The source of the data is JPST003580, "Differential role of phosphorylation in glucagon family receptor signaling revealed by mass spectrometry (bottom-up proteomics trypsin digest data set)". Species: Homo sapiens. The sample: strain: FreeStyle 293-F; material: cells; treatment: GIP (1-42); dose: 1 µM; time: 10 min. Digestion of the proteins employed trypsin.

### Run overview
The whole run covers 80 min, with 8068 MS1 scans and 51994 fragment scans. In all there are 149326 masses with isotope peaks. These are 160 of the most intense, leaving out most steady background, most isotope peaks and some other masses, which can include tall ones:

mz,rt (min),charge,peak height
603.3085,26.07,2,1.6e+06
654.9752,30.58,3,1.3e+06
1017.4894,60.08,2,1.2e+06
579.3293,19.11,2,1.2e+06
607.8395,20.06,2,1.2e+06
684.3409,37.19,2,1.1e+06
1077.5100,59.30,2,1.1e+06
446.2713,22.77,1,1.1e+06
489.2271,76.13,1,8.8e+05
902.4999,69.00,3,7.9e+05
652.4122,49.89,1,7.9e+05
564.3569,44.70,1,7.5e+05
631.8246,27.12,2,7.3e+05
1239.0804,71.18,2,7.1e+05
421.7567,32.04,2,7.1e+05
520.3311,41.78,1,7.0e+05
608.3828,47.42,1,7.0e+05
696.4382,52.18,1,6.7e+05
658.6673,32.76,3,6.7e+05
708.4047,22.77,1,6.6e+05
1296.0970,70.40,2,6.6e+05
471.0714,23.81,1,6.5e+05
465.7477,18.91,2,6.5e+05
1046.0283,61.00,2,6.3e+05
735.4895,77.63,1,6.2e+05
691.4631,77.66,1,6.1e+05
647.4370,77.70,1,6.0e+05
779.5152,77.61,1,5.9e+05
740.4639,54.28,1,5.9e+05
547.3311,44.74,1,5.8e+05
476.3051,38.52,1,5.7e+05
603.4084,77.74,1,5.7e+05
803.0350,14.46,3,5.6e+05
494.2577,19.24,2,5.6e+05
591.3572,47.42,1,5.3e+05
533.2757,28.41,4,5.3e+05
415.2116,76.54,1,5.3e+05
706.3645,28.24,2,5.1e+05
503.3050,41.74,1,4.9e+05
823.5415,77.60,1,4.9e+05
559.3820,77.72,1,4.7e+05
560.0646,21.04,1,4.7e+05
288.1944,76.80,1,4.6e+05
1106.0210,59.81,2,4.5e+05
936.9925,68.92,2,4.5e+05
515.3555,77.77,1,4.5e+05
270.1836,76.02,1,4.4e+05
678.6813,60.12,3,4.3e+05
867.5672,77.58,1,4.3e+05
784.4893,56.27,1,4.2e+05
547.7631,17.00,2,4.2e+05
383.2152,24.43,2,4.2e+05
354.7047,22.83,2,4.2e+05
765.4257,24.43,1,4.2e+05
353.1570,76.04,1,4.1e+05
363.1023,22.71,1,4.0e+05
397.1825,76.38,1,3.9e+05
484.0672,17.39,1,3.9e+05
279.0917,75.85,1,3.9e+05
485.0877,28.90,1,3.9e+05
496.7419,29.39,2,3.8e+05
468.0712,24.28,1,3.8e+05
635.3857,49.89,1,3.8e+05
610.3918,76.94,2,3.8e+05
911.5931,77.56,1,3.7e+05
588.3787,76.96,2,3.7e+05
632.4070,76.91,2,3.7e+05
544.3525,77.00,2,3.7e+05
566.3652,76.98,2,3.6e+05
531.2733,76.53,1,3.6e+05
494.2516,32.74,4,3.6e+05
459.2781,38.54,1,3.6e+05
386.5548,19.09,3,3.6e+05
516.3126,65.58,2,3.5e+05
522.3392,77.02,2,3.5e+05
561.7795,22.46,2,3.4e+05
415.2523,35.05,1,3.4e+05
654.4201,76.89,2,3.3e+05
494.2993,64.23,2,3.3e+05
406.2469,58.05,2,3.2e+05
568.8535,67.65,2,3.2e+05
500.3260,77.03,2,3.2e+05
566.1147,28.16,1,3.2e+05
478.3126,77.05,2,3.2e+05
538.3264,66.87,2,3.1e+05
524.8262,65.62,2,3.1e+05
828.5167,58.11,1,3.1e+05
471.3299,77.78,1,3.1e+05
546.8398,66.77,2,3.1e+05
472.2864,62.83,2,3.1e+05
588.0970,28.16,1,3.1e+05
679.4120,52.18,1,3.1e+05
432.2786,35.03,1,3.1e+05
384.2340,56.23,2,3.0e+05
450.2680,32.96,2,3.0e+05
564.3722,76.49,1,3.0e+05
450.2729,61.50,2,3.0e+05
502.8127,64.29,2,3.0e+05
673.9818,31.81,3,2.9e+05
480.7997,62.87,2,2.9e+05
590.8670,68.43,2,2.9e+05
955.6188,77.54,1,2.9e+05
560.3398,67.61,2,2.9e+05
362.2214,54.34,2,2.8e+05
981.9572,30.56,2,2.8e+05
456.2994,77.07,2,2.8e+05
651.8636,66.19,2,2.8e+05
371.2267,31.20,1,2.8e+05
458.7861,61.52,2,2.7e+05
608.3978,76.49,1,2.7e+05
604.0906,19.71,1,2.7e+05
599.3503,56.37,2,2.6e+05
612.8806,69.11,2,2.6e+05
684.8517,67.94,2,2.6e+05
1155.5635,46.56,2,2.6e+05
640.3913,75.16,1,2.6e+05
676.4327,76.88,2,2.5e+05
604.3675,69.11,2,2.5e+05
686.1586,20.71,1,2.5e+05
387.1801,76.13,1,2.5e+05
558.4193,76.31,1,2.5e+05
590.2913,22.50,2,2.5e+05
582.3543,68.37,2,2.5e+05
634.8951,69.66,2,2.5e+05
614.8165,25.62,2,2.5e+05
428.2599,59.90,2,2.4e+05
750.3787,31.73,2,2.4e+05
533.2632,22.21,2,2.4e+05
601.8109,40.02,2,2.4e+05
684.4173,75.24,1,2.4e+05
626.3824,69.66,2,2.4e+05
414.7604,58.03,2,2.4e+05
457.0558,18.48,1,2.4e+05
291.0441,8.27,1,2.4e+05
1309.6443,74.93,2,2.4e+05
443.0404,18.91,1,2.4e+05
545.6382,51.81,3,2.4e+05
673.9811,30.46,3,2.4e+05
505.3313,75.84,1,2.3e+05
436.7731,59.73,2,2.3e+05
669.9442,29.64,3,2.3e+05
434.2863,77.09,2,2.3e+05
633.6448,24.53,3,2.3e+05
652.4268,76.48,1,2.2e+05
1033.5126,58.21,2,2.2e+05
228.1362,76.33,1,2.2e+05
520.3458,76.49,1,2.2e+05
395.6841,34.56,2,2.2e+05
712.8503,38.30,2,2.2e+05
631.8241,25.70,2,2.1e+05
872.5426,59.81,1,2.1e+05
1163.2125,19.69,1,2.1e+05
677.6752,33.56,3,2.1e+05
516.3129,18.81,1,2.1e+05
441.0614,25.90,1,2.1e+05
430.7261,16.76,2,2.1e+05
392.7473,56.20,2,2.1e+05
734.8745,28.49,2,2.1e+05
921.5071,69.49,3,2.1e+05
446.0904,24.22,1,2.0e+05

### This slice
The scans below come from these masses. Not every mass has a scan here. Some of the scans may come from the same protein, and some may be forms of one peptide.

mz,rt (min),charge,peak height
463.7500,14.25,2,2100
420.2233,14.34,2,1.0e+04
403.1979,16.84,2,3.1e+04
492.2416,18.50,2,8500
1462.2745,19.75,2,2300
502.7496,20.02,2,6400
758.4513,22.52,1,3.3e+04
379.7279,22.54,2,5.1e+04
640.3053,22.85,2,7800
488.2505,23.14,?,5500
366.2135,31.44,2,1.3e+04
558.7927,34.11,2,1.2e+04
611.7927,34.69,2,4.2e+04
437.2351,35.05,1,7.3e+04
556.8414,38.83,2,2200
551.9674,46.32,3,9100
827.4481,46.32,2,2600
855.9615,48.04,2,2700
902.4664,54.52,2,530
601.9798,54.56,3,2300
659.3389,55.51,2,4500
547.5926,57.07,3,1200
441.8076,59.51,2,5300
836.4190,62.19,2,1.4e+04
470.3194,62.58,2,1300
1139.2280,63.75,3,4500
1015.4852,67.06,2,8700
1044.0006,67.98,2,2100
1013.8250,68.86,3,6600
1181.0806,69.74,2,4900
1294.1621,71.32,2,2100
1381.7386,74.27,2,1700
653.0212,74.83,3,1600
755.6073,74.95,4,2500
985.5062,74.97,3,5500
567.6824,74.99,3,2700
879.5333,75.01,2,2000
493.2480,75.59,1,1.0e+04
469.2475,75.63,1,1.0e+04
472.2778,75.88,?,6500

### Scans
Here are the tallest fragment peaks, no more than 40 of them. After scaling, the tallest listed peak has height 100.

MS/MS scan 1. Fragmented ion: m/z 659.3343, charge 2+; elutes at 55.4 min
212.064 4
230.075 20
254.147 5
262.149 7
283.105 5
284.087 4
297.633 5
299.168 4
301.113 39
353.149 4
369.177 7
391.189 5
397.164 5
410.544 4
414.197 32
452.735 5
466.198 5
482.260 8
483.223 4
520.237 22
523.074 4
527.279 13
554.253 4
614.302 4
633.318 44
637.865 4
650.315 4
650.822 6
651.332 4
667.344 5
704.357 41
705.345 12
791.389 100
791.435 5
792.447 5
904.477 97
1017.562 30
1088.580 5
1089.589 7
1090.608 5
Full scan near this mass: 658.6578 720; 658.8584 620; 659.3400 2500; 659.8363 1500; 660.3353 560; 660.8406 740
Candidates, best first:
#1 DNALLSAIEESR: 0.99
Source protein: Nuclear pore complex protein Nup93 (NUP93, Q8N1F7)
Ions assigned:
- y(7), 791.389
- y(8), 904.477
- y(5), 633.318
- y(6), 704.357
- b(3), 301.113
- b(4), 414.197
- y(9), 1017.562
- y(4), 520.237
- b(2), 230.075
- b(5), 527.279
- y(2), 262.149
- p-NH3(2+), 650.822
- b(7)-H2O, 667.344
- y(3), 391.189
- b(3)-H2O, 283.105
- y(10), 1088.580
- b(4)-NH3, 397.164
- y(8)(2+), 452.735
- b(2)-H2O, 212.064
- int NAL, 299.168
- b(6), 614.302
- b(3)-NH3, 284.087

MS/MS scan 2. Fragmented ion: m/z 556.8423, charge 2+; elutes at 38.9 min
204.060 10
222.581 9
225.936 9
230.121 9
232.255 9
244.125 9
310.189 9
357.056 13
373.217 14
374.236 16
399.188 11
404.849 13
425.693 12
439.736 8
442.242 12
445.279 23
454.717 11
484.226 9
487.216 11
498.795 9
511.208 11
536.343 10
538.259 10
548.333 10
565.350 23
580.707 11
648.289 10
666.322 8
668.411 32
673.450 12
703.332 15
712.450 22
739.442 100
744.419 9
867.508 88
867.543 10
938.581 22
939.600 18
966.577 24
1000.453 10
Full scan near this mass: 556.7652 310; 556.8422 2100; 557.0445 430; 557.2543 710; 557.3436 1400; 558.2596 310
Candidates, best first:
#1 [Carbamidomethyl]-IRDILAQVK: 0.65
Source protein: Insulin-like growth factor 2 mRNA-binding protein 1 (IGF2BP1, Q9NZI8) (or a close relative), if the peptide is right
Ions assigned:
- b(6), 739.442
- b(7), 867.508
- b(5), 668.411
- b(8), 966.577
- y(4), 445.279
- a(8), 938.581
- b(3), 442.242
- p-NH3(2+), 548.333
- b(2)-NH3, 310.189

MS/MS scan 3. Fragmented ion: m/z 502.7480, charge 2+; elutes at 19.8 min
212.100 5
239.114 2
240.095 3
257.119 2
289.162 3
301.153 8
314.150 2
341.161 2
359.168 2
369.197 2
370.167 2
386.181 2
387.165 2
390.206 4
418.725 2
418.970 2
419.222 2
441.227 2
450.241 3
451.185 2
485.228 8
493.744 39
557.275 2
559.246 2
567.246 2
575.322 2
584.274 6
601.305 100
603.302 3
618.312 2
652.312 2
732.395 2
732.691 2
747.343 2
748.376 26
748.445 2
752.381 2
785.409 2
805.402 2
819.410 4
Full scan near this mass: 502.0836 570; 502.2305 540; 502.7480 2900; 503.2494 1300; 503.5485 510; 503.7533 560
Candidates, best first:
#1 SAVED[Carbamidomethyl]EGLK: 0.15
#2 SAVEDE[Carbamidomethyl]GLK: 0.10
#3 [Carbamidomethyl]-SAVEDEGLK: 0.05
Source protein: Heat shock 70 kDa protein 1A (HSPA1A, P0DMV8), if the peptide is right
Ions assigned (best match):
- p-H2O(2+), 493.744
- y(6), 747.343
- y(5), 618.312
- b(5), 559.246

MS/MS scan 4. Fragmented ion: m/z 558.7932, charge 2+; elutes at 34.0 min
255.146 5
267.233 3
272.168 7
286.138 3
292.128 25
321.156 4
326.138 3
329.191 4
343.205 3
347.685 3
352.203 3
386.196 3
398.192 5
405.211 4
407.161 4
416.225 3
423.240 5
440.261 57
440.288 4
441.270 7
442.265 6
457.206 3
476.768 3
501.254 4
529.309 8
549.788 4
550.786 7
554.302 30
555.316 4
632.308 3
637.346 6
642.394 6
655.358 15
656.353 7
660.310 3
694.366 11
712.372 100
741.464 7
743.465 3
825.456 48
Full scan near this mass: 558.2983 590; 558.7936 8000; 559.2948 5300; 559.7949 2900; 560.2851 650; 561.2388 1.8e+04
Candidates, best first:
#1 SGFLGTNPAPR: 0.99
Source protein: Decreased expression in renal and prostate cancer protein (DERPC, P0CG12)
Ions assigned:
- y(7), 712.372
- y(4), 440.261
- y(8), 825.456
- y(5), 554.302
- b(3), 292.128
- y(6), 655.358
- y(7)-H2O, 694.366
- y(2), 272.168
- y(6)-H2O, 637.346
- y(4)-NH3, 423.240
- y(2)-NH3, 255.146
- p-H2O(2+), 549.788
- b(4), 405.211
- y(3), 343.205
- y(7)-H2O(2+), 347.685

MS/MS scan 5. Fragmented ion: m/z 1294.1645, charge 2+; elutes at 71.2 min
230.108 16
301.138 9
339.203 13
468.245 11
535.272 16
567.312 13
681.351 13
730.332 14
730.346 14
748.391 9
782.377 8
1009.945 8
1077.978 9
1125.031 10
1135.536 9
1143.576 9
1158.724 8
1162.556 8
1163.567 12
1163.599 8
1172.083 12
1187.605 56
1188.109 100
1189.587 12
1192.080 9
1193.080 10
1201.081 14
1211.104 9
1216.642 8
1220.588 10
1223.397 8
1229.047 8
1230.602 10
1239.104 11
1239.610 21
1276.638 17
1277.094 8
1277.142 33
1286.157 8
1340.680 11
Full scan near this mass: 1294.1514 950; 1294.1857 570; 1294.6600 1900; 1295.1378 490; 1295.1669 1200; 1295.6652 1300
Candidates, best first:
#1 [Carbamidomethyl]-GVPQIEVTFDIDANGILNVTATDK: 0.40
Source protein: Heat shock 70 kDa protein 1A (HSPA1A, P0DMV8) (or a close relative), if the peptide is right
Ions assigned:
- y(22)(2+) isotope, 1188.109
- y(22)(2+), 1187.605
- b(11)-NH3, 1239.610
- y(5), 535.272
- int PQIEV, 567.312
- int PQI, 339.203
- b(6), 681.351
- int PQIE, 468.245
- b(10), 1143.576
- y(7), 748.391
- y(12), 1216.642

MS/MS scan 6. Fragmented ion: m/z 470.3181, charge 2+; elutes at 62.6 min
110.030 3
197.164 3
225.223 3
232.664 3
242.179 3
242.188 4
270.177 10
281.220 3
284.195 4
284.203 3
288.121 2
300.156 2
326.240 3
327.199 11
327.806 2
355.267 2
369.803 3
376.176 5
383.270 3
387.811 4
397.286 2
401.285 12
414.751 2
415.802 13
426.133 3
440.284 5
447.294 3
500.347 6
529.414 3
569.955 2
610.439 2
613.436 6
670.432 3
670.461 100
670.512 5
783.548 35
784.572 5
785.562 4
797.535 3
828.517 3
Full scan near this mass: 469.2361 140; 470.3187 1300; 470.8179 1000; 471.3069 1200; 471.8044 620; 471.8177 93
Candidates, best first:
#1 [Carbamidomethyl]-VLGLVLLR: 0.85
Source protein: Small nuclear ribonucleoprotein-associated proteins B and B' (SNRPB, P14678) (or a close relative)
Ions assigned:
- y(6), 670.461
- y(7), 783.548
- y(3), 401.285
- b(3), 327.199
- b(2), 270.177
- y(4), 500.347
- y(5), 613.436
- b(4), 440.284
- int LGL, 284.195
- a(2), 242.188
- int LVL, 326.240

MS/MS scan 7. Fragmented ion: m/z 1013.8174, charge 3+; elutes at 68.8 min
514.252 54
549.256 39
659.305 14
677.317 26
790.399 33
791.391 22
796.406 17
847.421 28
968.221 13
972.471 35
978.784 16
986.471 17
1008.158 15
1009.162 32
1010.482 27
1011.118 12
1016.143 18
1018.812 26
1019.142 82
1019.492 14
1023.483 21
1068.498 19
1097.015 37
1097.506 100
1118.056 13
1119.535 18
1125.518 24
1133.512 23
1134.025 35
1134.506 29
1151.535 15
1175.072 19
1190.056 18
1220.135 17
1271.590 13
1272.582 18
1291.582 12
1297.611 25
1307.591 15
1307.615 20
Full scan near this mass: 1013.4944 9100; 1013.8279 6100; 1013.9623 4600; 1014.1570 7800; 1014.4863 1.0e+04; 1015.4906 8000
Candidates, best first: unassigned

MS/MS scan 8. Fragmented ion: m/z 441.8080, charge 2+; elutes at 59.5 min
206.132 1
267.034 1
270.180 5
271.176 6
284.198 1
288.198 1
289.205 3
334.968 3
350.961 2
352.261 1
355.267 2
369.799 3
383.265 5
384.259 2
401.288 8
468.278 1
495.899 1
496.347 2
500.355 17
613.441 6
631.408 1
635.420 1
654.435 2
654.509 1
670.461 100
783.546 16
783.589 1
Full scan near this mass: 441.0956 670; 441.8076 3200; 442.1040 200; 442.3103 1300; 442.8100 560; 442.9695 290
Compared with scan 6, the neutral mass is about 57.02 Da lighter. Shared peaks include that scan's y(3), y(4), y(5), y(6) and y(7). Moved by the same mass: that scan's b(3) to 270.180, b(4) to 383.265.
Candidates, best first:
#1 VLGLVLLR: 0.99
Source protein: Small nuclear ribonucleoprotein-associated proteins B and B' (SNRPB, P14678) (or a close relative)
Ions assigned:
- y(6), 670.461
- y(4), 500.355
- y(7), 783.546
- y(3), 401.288
- y(5), 613.441
- y(2)-NH3, 271.176
- b(4), 383.265
- b(3), 270.180
- y(3)-NH3, 384.259
- a(4), 355.267
- int LGL, 284.198
- y(2), 288.198

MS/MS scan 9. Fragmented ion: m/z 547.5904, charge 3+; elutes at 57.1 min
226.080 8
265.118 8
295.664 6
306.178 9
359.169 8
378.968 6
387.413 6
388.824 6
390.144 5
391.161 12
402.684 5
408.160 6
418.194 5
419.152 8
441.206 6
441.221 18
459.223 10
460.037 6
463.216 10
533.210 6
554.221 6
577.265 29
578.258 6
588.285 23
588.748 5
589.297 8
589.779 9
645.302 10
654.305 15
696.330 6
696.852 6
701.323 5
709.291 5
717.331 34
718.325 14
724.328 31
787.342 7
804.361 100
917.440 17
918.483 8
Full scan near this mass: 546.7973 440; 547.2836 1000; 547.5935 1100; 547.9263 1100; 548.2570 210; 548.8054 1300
Candidates, best first:
#1 [Carbamidomethyl]-LYENFISEFEHR: 0.75
Source protein: 26S proteasome non-ATPase regulatory subunit 13 (PSMD13, Q9UNM6), if the peptide is right
Ions assigned:
- y(6), 804.361
- y(5), 717.331
- b(5), 724.328
- b(4), 577.265
- y(4), 588.285
- y(3), 441.221
- y(7), 917.440
- y(10)(2+), 654.305
- int ENF, 391.161
- y(10)-H2O(2+), 645.302
- y(7)(2+), 459.223
- b(3), 463.216
- a(2), 306.178
- y(9)(2+), 589.779
- y(5)(2+), 359.169
- y(6)-NH3, 787.342
- int YENF, 554.221
- a(5), 696.330
- y(6)(2+), 402.684

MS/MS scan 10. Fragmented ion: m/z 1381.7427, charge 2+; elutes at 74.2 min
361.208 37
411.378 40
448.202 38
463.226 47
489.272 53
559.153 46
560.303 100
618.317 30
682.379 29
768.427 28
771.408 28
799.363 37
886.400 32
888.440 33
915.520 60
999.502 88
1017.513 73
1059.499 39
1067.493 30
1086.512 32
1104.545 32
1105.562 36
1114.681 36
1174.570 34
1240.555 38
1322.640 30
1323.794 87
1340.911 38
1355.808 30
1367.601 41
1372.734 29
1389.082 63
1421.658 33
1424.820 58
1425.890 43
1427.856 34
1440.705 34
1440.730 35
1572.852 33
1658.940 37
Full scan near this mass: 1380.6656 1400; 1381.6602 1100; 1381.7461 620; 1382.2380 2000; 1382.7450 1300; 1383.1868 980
Candidates, best first:
#1 VTLSALDTSESSFTPLVVIELAQDVK: 0.90
Source protein: Anoctamin-10 (ANO10, Q9NW15)
Ions assigned:
- y(5), 560.303
- b(10)-H2O, 999.502
- y(12), 1323.794
- b(10), 1017.513
- y(8), 915.520
- y(13), 1424.820
- y(4), 489.272
- y(3), 361.208
- y(15), 1658.940
- b(11), 1104.545
- b(7)-H2O, 682.379
- p-H2O(2+), 1372.734

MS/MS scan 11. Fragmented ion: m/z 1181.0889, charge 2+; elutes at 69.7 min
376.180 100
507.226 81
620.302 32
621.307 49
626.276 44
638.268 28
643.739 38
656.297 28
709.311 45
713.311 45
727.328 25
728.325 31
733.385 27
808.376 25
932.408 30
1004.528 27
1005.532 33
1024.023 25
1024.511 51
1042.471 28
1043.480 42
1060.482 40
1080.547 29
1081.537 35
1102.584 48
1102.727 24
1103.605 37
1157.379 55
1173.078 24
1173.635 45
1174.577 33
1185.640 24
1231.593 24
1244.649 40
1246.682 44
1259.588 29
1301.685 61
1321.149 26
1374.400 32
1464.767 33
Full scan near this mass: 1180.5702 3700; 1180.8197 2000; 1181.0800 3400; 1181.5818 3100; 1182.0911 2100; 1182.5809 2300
Candidates, best first:
#1 SINPDEAVAYGAAVQAAILMGD[Carbamidomethyl]K: 0.60
#2 SINPDEAVAYGAAVQAAILM[Carbamidomethyl]GDK: 0.10
Source protein: Heat shock 70 kDa protein 1A (HSPA1A, P0DMV8) (or a close relative), if the peptide is right
Ions assigned (best match):
- y(3), 376.180
- y(4), 507.226
- y(13), 1301.685
- y(10), 1102.584
- y(11), 1173.635
- b(7)-H2O, 709.311
- b(10)-NH3, 1043.480
- b(10), 1060.482
- y(12), 1244.649
- y(14), 1464.767
- y(5), 620.302
- b(13), 1259.588
- b(10)-H2O, 1042.471
- b(6)-H2O, 638.268
- b(6), 656.297
- y(6), 733.385
- b(8)-H2O, 808.376
- y(20)(2+), 1024.023
- b(7), 727.328
- a(13), 1231.593

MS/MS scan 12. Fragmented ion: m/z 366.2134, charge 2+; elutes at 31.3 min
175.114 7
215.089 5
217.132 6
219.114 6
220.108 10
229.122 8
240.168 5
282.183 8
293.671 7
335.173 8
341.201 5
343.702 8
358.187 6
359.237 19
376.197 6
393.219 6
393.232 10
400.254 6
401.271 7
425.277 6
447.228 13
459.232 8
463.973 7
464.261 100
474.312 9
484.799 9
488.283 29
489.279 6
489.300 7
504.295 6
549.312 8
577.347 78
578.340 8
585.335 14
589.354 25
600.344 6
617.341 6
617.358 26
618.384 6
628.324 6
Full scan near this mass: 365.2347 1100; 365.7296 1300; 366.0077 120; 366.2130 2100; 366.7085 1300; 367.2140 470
Candidates, best first: unassigned

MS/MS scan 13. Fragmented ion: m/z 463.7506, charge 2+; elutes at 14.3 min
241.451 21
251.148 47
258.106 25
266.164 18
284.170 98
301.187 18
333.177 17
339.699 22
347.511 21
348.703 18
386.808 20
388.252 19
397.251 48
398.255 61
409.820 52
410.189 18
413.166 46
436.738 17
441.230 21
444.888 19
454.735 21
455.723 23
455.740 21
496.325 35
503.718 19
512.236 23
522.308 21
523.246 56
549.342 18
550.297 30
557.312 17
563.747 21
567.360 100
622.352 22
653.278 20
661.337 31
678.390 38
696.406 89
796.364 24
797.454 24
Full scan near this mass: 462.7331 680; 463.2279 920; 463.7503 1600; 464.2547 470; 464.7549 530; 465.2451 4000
Candidates, best first:
#1 ETEAVIHK: 0.99
Source protein: Dynein axonemal assembly factor 5 (DNAAF5, Q86Y56)
Ions assigned:
- y(5), 567.360
- y(2), 284.170
- y(6), 696.406
- y(3), 397.251
- int IH, 251.148
- b(4)-H2O, 413.166
- y(6)-H2O, 678.390
- y(4), 496.325
- y(7), 797.454
- b(5)-H2O, 512.236
- y(6)-H2O(2+), 339.699
- y(6)(2+), 348.703

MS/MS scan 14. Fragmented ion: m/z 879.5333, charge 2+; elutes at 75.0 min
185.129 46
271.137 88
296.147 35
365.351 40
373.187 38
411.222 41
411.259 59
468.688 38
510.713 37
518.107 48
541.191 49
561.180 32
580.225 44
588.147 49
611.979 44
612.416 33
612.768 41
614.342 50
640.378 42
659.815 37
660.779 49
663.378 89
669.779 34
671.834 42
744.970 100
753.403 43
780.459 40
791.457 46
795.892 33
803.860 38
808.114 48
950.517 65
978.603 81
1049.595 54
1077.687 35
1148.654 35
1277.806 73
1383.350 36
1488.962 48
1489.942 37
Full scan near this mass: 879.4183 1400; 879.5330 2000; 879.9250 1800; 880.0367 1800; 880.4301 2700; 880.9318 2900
Candidates, best first:
#1 [Carbamidomethyl]-VNPLSLVEIILHVVR: 0.35
Source protein: 26S proteasome non-ATPase regulatory subunit 13 (PSMD13, Q9UNM6), if the peptide is right
Ions assigned:
- b(6)-H2O, 663.378
- b(2), 271.137
- y(8), 978.603
- y(11), 1277.806
- int PLSL, 411.259
- b(7), 780.459
- y(9), 1077.687

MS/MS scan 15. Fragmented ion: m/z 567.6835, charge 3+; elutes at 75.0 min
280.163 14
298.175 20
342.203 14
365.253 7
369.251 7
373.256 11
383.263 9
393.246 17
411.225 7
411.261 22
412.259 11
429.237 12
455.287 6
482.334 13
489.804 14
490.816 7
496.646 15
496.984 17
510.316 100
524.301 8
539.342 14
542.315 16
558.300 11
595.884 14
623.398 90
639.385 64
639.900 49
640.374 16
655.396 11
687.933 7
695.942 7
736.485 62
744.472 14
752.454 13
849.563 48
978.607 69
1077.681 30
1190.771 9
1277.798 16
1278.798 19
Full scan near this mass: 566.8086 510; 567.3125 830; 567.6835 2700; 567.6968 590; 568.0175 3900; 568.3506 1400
Candidates, best first:
#1 VNPLSLVEIILHVVR: 0.99
Source protein: 26S proteasome non-ATPase regulatory subunit 13 (PSMD13, Q9UNM6)
Ions assigned:
- y(4), 510.316
- y(5), 623.398
- y(8), 978.607
- y(6), 736.485
- y(7), 849.563
- y(9), 1077.681
- int PLSL, 411.261
- int PLS, 298.175
- y(11) isotope, 1278.798
- y(13)(3+) isotope, 496.984
- y(11), 1277.798
- y(13)(3+), 496.646
- y(9)(2+), 539.342
- int LVE, 342.203
- y(13)(2+), 744.472
- y(8)(2+), 489.804
- y(10)(2+), 595.884
- int SLVE, 429.237
- y(3), 373.256
- y(10), 1190.771
- y(12)(2+), 695.942
- int LVEI, 455.287

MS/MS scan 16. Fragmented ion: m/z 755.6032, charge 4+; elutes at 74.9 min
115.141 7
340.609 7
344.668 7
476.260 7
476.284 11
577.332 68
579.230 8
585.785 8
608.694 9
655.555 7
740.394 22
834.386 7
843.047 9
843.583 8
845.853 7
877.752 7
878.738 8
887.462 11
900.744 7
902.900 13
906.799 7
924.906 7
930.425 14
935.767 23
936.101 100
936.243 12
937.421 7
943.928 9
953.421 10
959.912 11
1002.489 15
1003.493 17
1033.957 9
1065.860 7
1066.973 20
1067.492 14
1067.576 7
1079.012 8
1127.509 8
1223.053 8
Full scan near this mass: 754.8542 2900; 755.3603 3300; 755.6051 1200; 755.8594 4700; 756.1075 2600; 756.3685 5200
Candidates, best first:
#1 TLSSSTQASLEIDSLFEGIDFYTSITR + a calcium ion in place of two protons (+37.947 Da) (site open): 0.40
Source protein: Heat shock 70 kDa protein 1A (HSPA1A, P0DMV8), if the peptide is right
Ions assigned:
- y(5), 577.332
- y(6), 740.394
- y(8) isotope, 1003.493
- y(8), 1002.489
- y(4), 476.284
- y(7), 887.462
- y(18)(2+), 1079.012

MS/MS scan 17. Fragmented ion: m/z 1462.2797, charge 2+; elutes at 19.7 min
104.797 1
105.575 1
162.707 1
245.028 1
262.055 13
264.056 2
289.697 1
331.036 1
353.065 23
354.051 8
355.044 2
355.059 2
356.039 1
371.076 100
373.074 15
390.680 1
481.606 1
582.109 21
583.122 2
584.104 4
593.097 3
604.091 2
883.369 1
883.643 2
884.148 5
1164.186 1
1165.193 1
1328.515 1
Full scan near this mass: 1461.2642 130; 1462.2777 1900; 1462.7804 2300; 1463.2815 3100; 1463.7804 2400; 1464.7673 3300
Candidates, best first: not identified

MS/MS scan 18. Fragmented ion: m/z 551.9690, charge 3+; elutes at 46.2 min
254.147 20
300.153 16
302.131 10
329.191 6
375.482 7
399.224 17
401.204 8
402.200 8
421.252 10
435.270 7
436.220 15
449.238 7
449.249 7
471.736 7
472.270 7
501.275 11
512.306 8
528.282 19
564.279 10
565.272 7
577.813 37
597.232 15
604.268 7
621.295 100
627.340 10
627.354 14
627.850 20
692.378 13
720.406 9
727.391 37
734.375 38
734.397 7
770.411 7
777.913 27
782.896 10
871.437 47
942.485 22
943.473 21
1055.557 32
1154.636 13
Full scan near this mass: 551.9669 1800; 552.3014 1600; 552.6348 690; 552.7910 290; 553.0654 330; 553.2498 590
Candidates, best first:
#1 VTAEVVLAHLGGGSTSR: 0.99
Source protein: Dolichyl-diphosphooligosaccharide--protein glycosyltransferase subunit 1 (RPN1, P04843)
Ions assigned:
- y(7), 621.295
- y(9), 871.437
- y(8), 734.375
- y(12)(2+), 577.813
- y(15)(2+), 727.391
- y(11), 1055.557
- y(16)(2+), 777.913
- y(10), 942.485
- b(3)-H2O, 254.147
- y(11)(2+), 528.282
- int AEVV, 399.224
- int AEV, 300.153
- y(9)(2+), 436.220
- y(13)(2+), 627.354
- y(12), 1154.636
- y(6), 564.279
- int VLAH, 421.252
- b(4), 401.204
- int LAHL, 435.270
- y(7)-NH3, 604.268
- y(10)(2+), 471.736

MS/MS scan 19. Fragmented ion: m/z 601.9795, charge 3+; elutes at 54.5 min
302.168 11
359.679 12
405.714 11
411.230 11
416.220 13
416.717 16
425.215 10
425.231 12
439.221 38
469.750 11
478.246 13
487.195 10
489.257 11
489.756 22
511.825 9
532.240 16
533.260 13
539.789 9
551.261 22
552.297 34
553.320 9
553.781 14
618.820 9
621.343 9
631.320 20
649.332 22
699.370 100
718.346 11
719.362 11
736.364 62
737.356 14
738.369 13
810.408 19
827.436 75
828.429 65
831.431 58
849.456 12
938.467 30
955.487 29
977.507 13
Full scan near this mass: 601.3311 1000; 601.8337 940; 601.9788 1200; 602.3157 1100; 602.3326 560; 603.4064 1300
Candidates, best first:
#1 DPVHTVSLQQFIYEK: 0.99
Source protein: Importin-11 (IPO11, Q9UI26)
Ions assigned:
- y(5), 699.370
- y(6), 827.436
- b(7), 736.364
- b(8)-H2O, 831.431
- y(3), 439.221
- y(4), 552.297
- y(7)-NH3, 938.467
- y(7), 955.487
- b(6), 649.332
- b(6)-H2O, 631.320
- y(6)-NH3, 810.408
- y(7)(2+), 478.246
- y(12)-NH3(2+), 738.369
- b(8)-H2O(2+), 416.220
- b(9), 977.507
- b(7)-H2O(2+), 359.679
- b(8), 849.456
- b(8)(2+), 425.231
- b(9)(2+), 489.257
- b(7)-H2O, 718.346
- int HTVS, 425.215

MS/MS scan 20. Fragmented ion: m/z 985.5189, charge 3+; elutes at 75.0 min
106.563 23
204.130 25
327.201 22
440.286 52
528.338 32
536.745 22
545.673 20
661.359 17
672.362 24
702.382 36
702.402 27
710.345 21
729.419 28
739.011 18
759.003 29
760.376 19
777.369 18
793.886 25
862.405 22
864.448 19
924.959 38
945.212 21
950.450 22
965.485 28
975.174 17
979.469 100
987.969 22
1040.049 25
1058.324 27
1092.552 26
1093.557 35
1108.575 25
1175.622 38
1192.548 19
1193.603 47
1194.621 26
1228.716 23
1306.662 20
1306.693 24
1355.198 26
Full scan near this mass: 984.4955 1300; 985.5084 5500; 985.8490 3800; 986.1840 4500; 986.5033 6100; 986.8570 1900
Candidates, best first:
#1 NVLIFDLGGGTFDVSILTIDDGIFE[Carbamidomethyl]VK: 0.20
#2 NVLIFDLGGGTFDVSILTIDD[Carbamidomethyl]GIFEVK: 0.15
Source protein: Heat shock 70 kDa protein 1A (HSPA1A, P0DMV8), if the peptide is right
Ions assigned (best match):
- y(8), 979.469
- b(4), 440.286
- y(10), 1193.603
- b(6), 702.382
- y(9) isotope, 1093.557
- y(9), 1092.552
- y(11), 1306.693
- b(3), 327.201
- y(7), 864.448

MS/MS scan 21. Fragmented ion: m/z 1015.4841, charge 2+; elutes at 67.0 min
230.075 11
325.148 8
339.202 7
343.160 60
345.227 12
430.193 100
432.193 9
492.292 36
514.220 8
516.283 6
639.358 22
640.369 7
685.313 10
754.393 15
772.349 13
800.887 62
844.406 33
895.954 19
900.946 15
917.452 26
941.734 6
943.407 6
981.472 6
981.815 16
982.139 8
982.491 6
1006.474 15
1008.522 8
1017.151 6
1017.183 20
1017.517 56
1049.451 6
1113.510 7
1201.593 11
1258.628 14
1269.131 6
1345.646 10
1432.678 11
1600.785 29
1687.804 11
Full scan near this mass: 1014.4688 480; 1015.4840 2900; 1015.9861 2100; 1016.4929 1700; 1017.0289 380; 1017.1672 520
Candidates, best first:
#1 NDLSPASSGNAVYDFFIGR: 0.99
Source protein: Delta(14)-sterol reductase LBR (LBR, Q14739)
Ions assigned:
- b(4), 430.193
- y(15)(2+), 800.887
- b(3), 343.160
- y(4), 492.292
- y(16)(2+), 844.406
- y(15), 1600.785
- y(7), 917.452
- y(5), 639.358
- y(6), 754.393
- y(17)(2+), 900.946
- p-H2O(2+), 1006.474
- y(11), 1258.628
- b(8), 772.349
- y(3), 345.227
- b(2), 230.075
- y(10), 1201.593
- y(16), 1687.804
- y(13), 1432.678
- b(7), 685.313
- y(12), 1345.646
- int PASSGN, 514.220
- b(3)-H2O, 325.148
- b(12), 1113.510
- b(10), 943.407

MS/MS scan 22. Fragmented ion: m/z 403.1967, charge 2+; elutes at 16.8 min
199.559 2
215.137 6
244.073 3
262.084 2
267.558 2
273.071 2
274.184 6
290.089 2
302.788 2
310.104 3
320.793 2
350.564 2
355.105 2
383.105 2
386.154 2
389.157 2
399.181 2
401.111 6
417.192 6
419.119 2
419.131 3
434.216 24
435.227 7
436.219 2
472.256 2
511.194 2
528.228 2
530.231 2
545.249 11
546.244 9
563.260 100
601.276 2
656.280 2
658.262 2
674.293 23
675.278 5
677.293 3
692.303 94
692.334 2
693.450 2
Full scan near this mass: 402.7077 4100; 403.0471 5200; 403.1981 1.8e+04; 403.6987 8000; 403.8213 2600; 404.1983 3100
Candidates, best first:
#1 LEEETGK: 0.75
Source protein: Solute carrier family 22 member 2 (SLC22A2, O15244), if the peptide is right
Ions assigned:
- y(5), 563.260
- y(6), 692.303
- y(4), 434.216
- y(6)-H2O, 674.293
- y(5)-H2O, 545.249
- y(5)-NH3, 546.244
- a(2), 215.137
- y(4)-NH3, 417.192
- y(6)-NH3, 675.278

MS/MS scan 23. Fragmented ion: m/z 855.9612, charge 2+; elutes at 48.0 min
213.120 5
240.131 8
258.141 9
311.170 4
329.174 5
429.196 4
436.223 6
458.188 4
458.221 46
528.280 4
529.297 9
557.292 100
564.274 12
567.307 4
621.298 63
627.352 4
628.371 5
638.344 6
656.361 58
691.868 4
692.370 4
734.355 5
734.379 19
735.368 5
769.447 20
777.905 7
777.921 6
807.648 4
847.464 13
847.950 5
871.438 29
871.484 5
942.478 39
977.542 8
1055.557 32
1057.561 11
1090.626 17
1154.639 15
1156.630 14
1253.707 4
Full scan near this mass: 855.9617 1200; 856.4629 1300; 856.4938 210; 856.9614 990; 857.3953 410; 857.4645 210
Against scan 18, the neutral mass is about 57.02 Da heavier. Shared peaks include that scan's y(9), y(9)(2+), y(10), y(11), y(11)(2+), y(12), y(13)(2+) and y(16)(2+). Moved by the same mass: that scan's b(4) to 458.221.
Candidates, best first:
#1 [Carbamidomethyl]-VTAEVVLAHLGGGSTSR: 0.90
Source protein: Dolichyl-diphosphooligosaccharide--protein glycosyltransferase subunit 1 (RPN1, P04843)
Ions assigned:
- b(5), 557.292
- y(7), 621.298
- b(6), 656.361
- b(4), 458.221
- y(10), 942.478
- y(11), 1055.557
- y(9), 871.438
- b(7), 769.447
- y(8), 734.379
- b(10), 1090.626
- y(12), 1154.639
- y(6), 564.274
- a(5), 529.297
- b(2), 258.141
- b(2)-H2O, 240.131
- b(9), 977.542
- y(9)(2+), 436.223
- b(6)-H2O, 638.344
- y(16)(2+), 777.921
- y(11)(2+), 528.280
- b(3)-H2O, 311.170
- y(14)(2+) isotope, 692.370
- y(13)(2+), 627.352
- y(14)(2+), 691.868
- y(13), 1253.707

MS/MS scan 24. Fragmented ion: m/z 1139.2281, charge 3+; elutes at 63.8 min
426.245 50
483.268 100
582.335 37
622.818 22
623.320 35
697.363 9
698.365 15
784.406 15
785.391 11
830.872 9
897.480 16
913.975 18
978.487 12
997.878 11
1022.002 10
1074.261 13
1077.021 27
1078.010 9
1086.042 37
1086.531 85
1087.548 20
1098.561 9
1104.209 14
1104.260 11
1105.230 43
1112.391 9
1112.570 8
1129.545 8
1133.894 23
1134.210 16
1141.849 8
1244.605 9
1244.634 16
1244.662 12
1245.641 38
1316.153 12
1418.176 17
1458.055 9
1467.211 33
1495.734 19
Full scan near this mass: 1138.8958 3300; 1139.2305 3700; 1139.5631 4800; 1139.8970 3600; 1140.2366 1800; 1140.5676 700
Candidates, best first:
#1 ILHTLLASGEDALDFTQ[Deamidated]ESEPSYISDVGPPGR: 0.40
#2 ILHTLLASGEDALDFTQESEPSYISDVGPPGR picked at isotope +1: 0.35
Source protein: Nuclear pore complex protein Nup93 (NUP93, Q8N1F7), if the peptide is right
Ions assigned (best match):
- y(5), 483.268
- b(20)(2+), 1086.531
- y(4), 426.245
- y(6), 582.335
- b(27)(2+), 1467.211
- y(12)(2+), 622.818
- b(28)(2+), 1495.734
- b(17)(2+), 913.975
- y(12), 1244.634
- y(9), 897.480
- y(8), 784.406
- b(18)(2+), 978.487
- b(19)(2+), 1022.002
- y(7), 697.363
- b(20)-NH3(2+), 1078.010
- y(11)-H2O, 1129.545

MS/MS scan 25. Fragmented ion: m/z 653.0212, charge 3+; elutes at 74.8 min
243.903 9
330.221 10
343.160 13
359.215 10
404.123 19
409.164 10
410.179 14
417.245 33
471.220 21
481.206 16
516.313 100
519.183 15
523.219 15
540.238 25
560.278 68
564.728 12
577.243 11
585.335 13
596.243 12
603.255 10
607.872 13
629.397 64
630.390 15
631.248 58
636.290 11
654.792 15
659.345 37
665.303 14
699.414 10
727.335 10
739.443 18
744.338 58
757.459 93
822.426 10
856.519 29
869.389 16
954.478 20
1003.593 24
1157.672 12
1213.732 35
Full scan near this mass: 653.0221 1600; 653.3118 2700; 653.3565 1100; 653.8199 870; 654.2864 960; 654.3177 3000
Candidates, best first:
#1 [Carbamidomethyl]-GIDQC[Carbamidomethyl]IPLFVQLVLER: 0.70
Source protein: Importin-8 (IPO8, O15397), if the peptide is right
Ions assigned:
- y(4), 516.313
- y(6), 757.459
- y(5), 629.397
- b(6), 744.338
- b(5), 631.248
- y(10), 1213.732
- y(3), 417.245
- y(7), 856.519
- y(8), 1003.593
- b(4), 471.220
- b(8), 954.478
- int DQC[Carbamidomethyl], 404.123
- y(6)-H2O, 739.443
- int PLFVQ, 585.335
- b(3), 343.160
- a(5), 603.255

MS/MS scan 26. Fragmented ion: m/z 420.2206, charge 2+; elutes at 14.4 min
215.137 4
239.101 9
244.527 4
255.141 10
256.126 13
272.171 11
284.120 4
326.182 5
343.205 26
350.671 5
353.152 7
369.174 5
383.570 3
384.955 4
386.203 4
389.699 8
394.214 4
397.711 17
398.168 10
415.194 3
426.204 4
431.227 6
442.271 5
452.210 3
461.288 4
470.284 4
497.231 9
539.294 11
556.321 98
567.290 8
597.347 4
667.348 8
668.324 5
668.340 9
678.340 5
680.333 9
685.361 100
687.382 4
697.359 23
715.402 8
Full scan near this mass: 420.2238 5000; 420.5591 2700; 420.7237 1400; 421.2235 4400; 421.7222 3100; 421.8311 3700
Candidates, best first:
#1 [Carbamidomethyl]-PENVAPR: 0.80
Source protein: T-complex protein 1 subunit delta (CCT4, P50991), if the peptide is right
Ions assigned:
- y(6), 685.361
- y(5), 556.321
- y(3), 343.205
- a(2), 256.126
- y(5)-NH3, 539.294
- y(2), 272.171
- b(3), 398.168
- y(2)-NH3, 255.141
- b(4), 497.231
- y(6)-NH3, 668.340
- y(6)-H2O, 667.348
- y(3)-NH3, 326.182
- y(4), 442.271
- b(2), 284.120

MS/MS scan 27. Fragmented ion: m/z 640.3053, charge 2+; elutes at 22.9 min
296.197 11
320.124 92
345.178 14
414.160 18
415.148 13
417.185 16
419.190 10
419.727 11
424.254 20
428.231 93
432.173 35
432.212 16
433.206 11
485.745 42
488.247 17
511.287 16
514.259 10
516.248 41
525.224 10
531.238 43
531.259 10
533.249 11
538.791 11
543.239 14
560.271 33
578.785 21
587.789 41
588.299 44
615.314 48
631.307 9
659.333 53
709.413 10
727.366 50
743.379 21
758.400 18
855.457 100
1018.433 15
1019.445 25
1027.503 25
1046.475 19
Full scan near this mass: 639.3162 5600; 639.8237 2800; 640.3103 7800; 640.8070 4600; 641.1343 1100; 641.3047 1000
Candidates, best first: not identified

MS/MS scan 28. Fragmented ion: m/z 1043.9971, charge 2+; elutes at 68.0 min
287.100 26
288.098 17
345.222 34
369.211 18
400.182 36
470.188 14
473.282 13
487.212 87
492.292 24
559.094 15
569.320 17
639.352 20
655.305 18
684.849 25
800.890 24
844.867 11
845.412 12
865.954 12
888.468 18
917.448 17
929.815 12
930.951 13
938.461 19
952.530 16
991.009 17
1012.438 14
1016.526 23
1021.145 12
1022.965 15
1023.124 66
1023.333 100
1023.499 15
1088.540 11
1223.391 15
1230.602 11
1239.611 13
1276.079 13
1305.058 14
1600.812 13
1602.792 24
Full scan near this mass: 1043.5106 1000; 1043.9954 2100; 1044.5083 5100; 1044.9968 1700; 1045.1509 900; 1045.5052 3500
Relative to scan 21, the neutral mass is about 57.03 Da heavier. Shared peaks include scan 21's y(3), y(4), y(5), y(7) and y(15)(2+). Shifted by that mass: scan 21's b(2) to 287.100, b(3) to 400.182, b(4) to 487.212.
Candidates, best first:
#1 [Carbamidomethyl]-NDLSPASSGNAVYDFFIGR: 0.75
Source protein: Delta(14)-sterol reductase LBR (LBR, Q14739), if the peptide is right
Ions assigned:
- b(4), 487.212
- b(3), 400.182
- y(3), 345.222
- b(2), 287.100
- y(15)(2+), 800.890
- y(4), 492.292
- y(8), 1016.526
- y(5), 639.352
- int LSPA, 369.211
- b(6), 655.305
- y(7), 917.448
- b(4)-NH3, 470.188

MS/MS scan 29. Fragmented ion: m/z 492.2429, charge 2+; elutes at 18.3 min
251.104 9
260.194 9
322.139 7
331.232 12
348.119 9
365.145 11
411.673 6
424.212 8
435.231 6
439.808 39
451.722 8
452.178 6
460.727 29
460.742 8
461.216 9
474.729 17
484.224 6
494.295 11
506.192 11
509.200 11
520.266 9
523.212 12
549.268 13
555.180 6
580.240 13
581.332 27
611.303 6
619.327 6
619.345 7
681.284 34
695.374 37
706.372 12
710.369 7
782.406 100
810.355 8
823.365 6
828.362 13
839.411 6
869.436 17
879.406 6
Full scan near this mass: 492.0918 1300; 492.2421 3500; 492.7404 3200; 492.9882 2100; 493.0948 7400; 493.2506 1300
Candidates, best first:
#1 [Carbamidomethyl]-GSSNSYAIK: 0.85
Source protein: Small ribosomal subunit protein uS7 (RPS5, P46782)
Ions assigned:
- y(7), 782.406
- y(6), 695.374
- y(5), 581.332
- y(8), 869.436
- y(3), 331.232
- y(4), 494.295
- int NSY, 365.145
- y(2), 260.194
- int SYA, 322.139
- int SNSY, 452.178

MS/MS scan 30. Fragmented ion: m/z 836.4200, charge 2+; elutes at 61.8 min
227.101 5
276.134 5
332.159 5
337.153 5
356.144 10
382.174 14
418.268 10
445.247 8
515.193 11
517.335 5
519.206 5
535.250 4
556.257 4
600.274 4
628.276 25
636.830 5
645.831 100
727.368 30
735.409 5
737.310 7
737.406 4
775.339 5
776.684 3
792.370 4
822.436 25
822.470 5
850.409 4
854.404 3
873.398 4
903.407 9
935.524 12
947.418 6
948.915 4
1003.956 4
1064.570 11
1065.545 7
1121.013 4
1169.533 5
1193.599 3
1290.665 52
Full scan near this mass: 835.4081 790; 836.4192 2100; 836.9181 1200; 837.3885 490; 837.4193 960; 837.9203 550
Candidates, best first: not identified

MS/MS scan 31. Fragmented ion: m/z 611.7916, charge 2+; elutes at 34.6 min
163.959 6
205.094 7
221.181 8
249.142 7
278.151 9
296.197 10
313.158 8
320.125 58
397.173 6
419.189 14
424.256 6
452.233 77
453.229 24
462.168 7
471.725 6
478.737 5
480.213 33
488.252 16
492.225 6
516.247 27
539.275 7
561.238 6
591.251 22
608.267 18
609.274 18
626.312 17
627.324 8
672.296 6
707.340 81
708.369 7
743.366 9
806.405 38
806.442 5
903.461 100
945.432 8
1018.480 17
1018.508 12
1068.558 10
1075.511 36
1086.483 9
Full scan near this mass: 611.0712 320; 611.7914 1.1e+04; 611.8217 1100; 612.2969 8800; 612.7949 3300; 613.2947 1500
Candidates, best first:
#1 FGDPVVQSDMK: 0.99
Source protein: Heat shock 70 kDa protein 1A (HSPA1A, P0DMV8)
Ions assigned:
- y(8), 903.461
- y(6), 707.340
- y(8)(2+), 452.233
- b(3), 320.125
- y(7), 806.405
- y(10), 1075.511
- y(4), 480.213
- b(5), 516.247
- y(5)-NH3, 591.251
- y(5), 608.267
- int PVVQSD, 626.312
- y(9), 1018.480
- a(5), 488.252
- int PVV, 296.197
- b(7), 743.366
- y(2), 278.151
- b(9), 945.432
- int QSDM, 462.168
- b(2), 205.094
- int PVVQ, 424.256

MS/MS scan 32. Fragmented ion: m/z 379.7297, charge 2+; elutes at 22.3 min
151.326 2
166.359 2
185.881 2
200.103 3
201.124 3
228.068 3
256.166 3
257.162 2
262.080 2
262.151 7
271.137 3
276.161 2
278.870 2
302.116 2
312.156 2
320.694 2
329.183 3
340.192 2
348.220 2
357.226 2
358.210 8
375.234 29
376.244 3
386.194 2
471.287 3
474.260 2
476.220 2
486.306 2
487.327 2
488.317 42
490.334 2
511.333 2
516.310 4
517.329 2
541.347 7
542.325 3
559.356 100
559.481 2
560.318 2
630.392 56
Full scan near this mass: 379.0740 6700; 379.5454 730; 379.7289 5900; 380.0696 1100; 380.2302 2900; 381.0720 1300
Candidates, best first:
#1 QAALISR: 0.99
Source protein: Golgin subfamily B member 1 (GOLGB1, Q14789) (or a close relative)
Ions assigned:
- y(5), 559.356
- y(6), 630.392
- y(4), 488.317
- y(3), 375.234
- y(3)-NH3, 358.210
- y(2), 262.151
- y(5)-H2O, 541.347
- int IS, 201.124
- b(3), 271.137
- int AAL, 256.166
- b(2), 200.103
- y(4)-NH3, 471.287
- y(5)-NH3, 542.325
- y(3)-H2O, 357.226

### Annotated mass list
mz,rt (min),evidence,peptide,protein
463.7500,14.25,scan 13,ETEAVIHK,DNAAF5
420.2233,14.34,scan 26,[Carbamidomethyl]-PENVAPR (uncertain),"CCT4, if the peptide is right"
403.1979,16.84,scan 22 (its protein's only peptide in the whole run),LEEETGK (uncertain),"SLC22A2, if the peptide is right (rests on one peptide)"
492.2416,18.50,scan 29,[Carbamidomethyl]-GSSNSYAIK,RPS5
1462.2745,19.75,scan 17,no label,-
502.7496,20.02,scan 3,SAVED[Carbamidomethyl]EGLK (only a guess),"HSPA1A, if the peptide is right"
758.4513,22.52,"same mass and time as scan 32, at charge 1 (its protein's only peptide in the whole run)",QAALISR,GOLGB1 (or a close relative) (rests on one peptide)
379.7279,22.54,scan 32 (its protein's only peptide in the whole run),QAALISR,GOLGB1 (or a close relative) (rests on one peptide)
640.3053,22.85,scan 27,no label,-
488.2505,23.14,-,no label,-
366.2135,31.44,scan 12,no label,-
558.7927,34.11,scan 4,SGFLGTNPAPR,DERPC
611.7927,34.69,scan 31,FGDPVVQSDMK,HSPA1A
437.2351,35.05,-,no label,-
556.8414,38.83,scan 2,[Carbamidomethyl]-IRDILAQVK (uncertain),"IGF2BP1 (or a close relative), if the peptide is right"
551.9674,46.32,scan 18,VTAEVVLAHLGGGSTSR,RPN1
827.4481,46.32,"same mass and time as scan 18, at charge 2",VTAEVVLAHLGGGSTSR,RPN1
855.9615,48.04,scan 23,[Carbamidomethyl]-VTAEVVLAHLGGGSTSR,RPN1
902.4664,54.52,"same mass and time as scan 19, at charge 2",DPVHTVSLQQFIYEK,IPO11
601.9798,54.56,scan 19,DPVHTVSLQQFIYEK,IPO11
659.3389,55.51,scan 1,DNALLSAIEESR,NUP93
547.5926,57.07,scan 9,[Carbamidomethyl]-LYENFISEFEHR (uncertain),"PSMD13, if the peptide is right"
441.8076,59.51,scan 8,VLGLVLLR,SNRPB (or a close relative)
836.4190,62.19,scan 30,no label,-
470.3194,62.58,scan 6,[Carbamidomethyl]-VLGLVLLR,SNRPB (or a close relative)
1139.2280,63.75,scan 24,ILHTLLASGEDALDFTQ[Deamidated]ESEPSYISDVGPPGR (only a guess),"NUP93, if the peptide is right"
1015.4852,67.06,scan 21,NDLSPASSGNAVYDFFIGR,LBR
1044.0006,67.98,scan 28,[Carbamidomethyl]-NDLSPASSGNAVYDFFIGR (uncertain),"LBR, if the peptide is right"
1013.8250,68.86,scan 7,no label,-
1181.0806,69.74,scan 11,SINPDEAVAYGAAVQAAILMGD[Carbamidomethyl]K (uncertain),"HSPA1A (or a close relative), if the peptide is right"
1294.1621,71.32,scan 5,[Carbamidomethyl]-GVPQIEVTFDIDANGILNVTATDK (only a guess),"HSPA1A (or a close relative), if the peptide is right"
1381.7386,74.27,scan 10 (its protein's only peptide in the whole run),VTLSALDTSESSFTPLVVIELAQDVK,ANO10 (rests on one peptide)
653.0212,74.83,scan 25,[Carbamidomethyl]-GIDQC[Carbamidomethyl]IPLFVQLVLER (uncertain),"IPO8, if the peptide is right"
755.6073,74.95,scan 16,TLSSSTQASLEIDSLFEGIDFYTSITR with a calcium ion in place of two protons (+37.947 Da) (unlocalised) (only a guess),"HSPA1A, if the peptide is right"
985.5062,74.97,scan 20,NVLIFDLGGGTFDVSILTIDDGIFE[Carbamidomethyl]VK (only a guess),"HSPA1A, if the peptide is right"
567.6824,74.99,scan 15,VNPLSLVEIILHVVR,PSMD13
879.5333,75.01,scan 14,[Carbamidomethyl]-VNPLSLVEIILHVVR (only a guess),"PSMD13, if the peptide is right"
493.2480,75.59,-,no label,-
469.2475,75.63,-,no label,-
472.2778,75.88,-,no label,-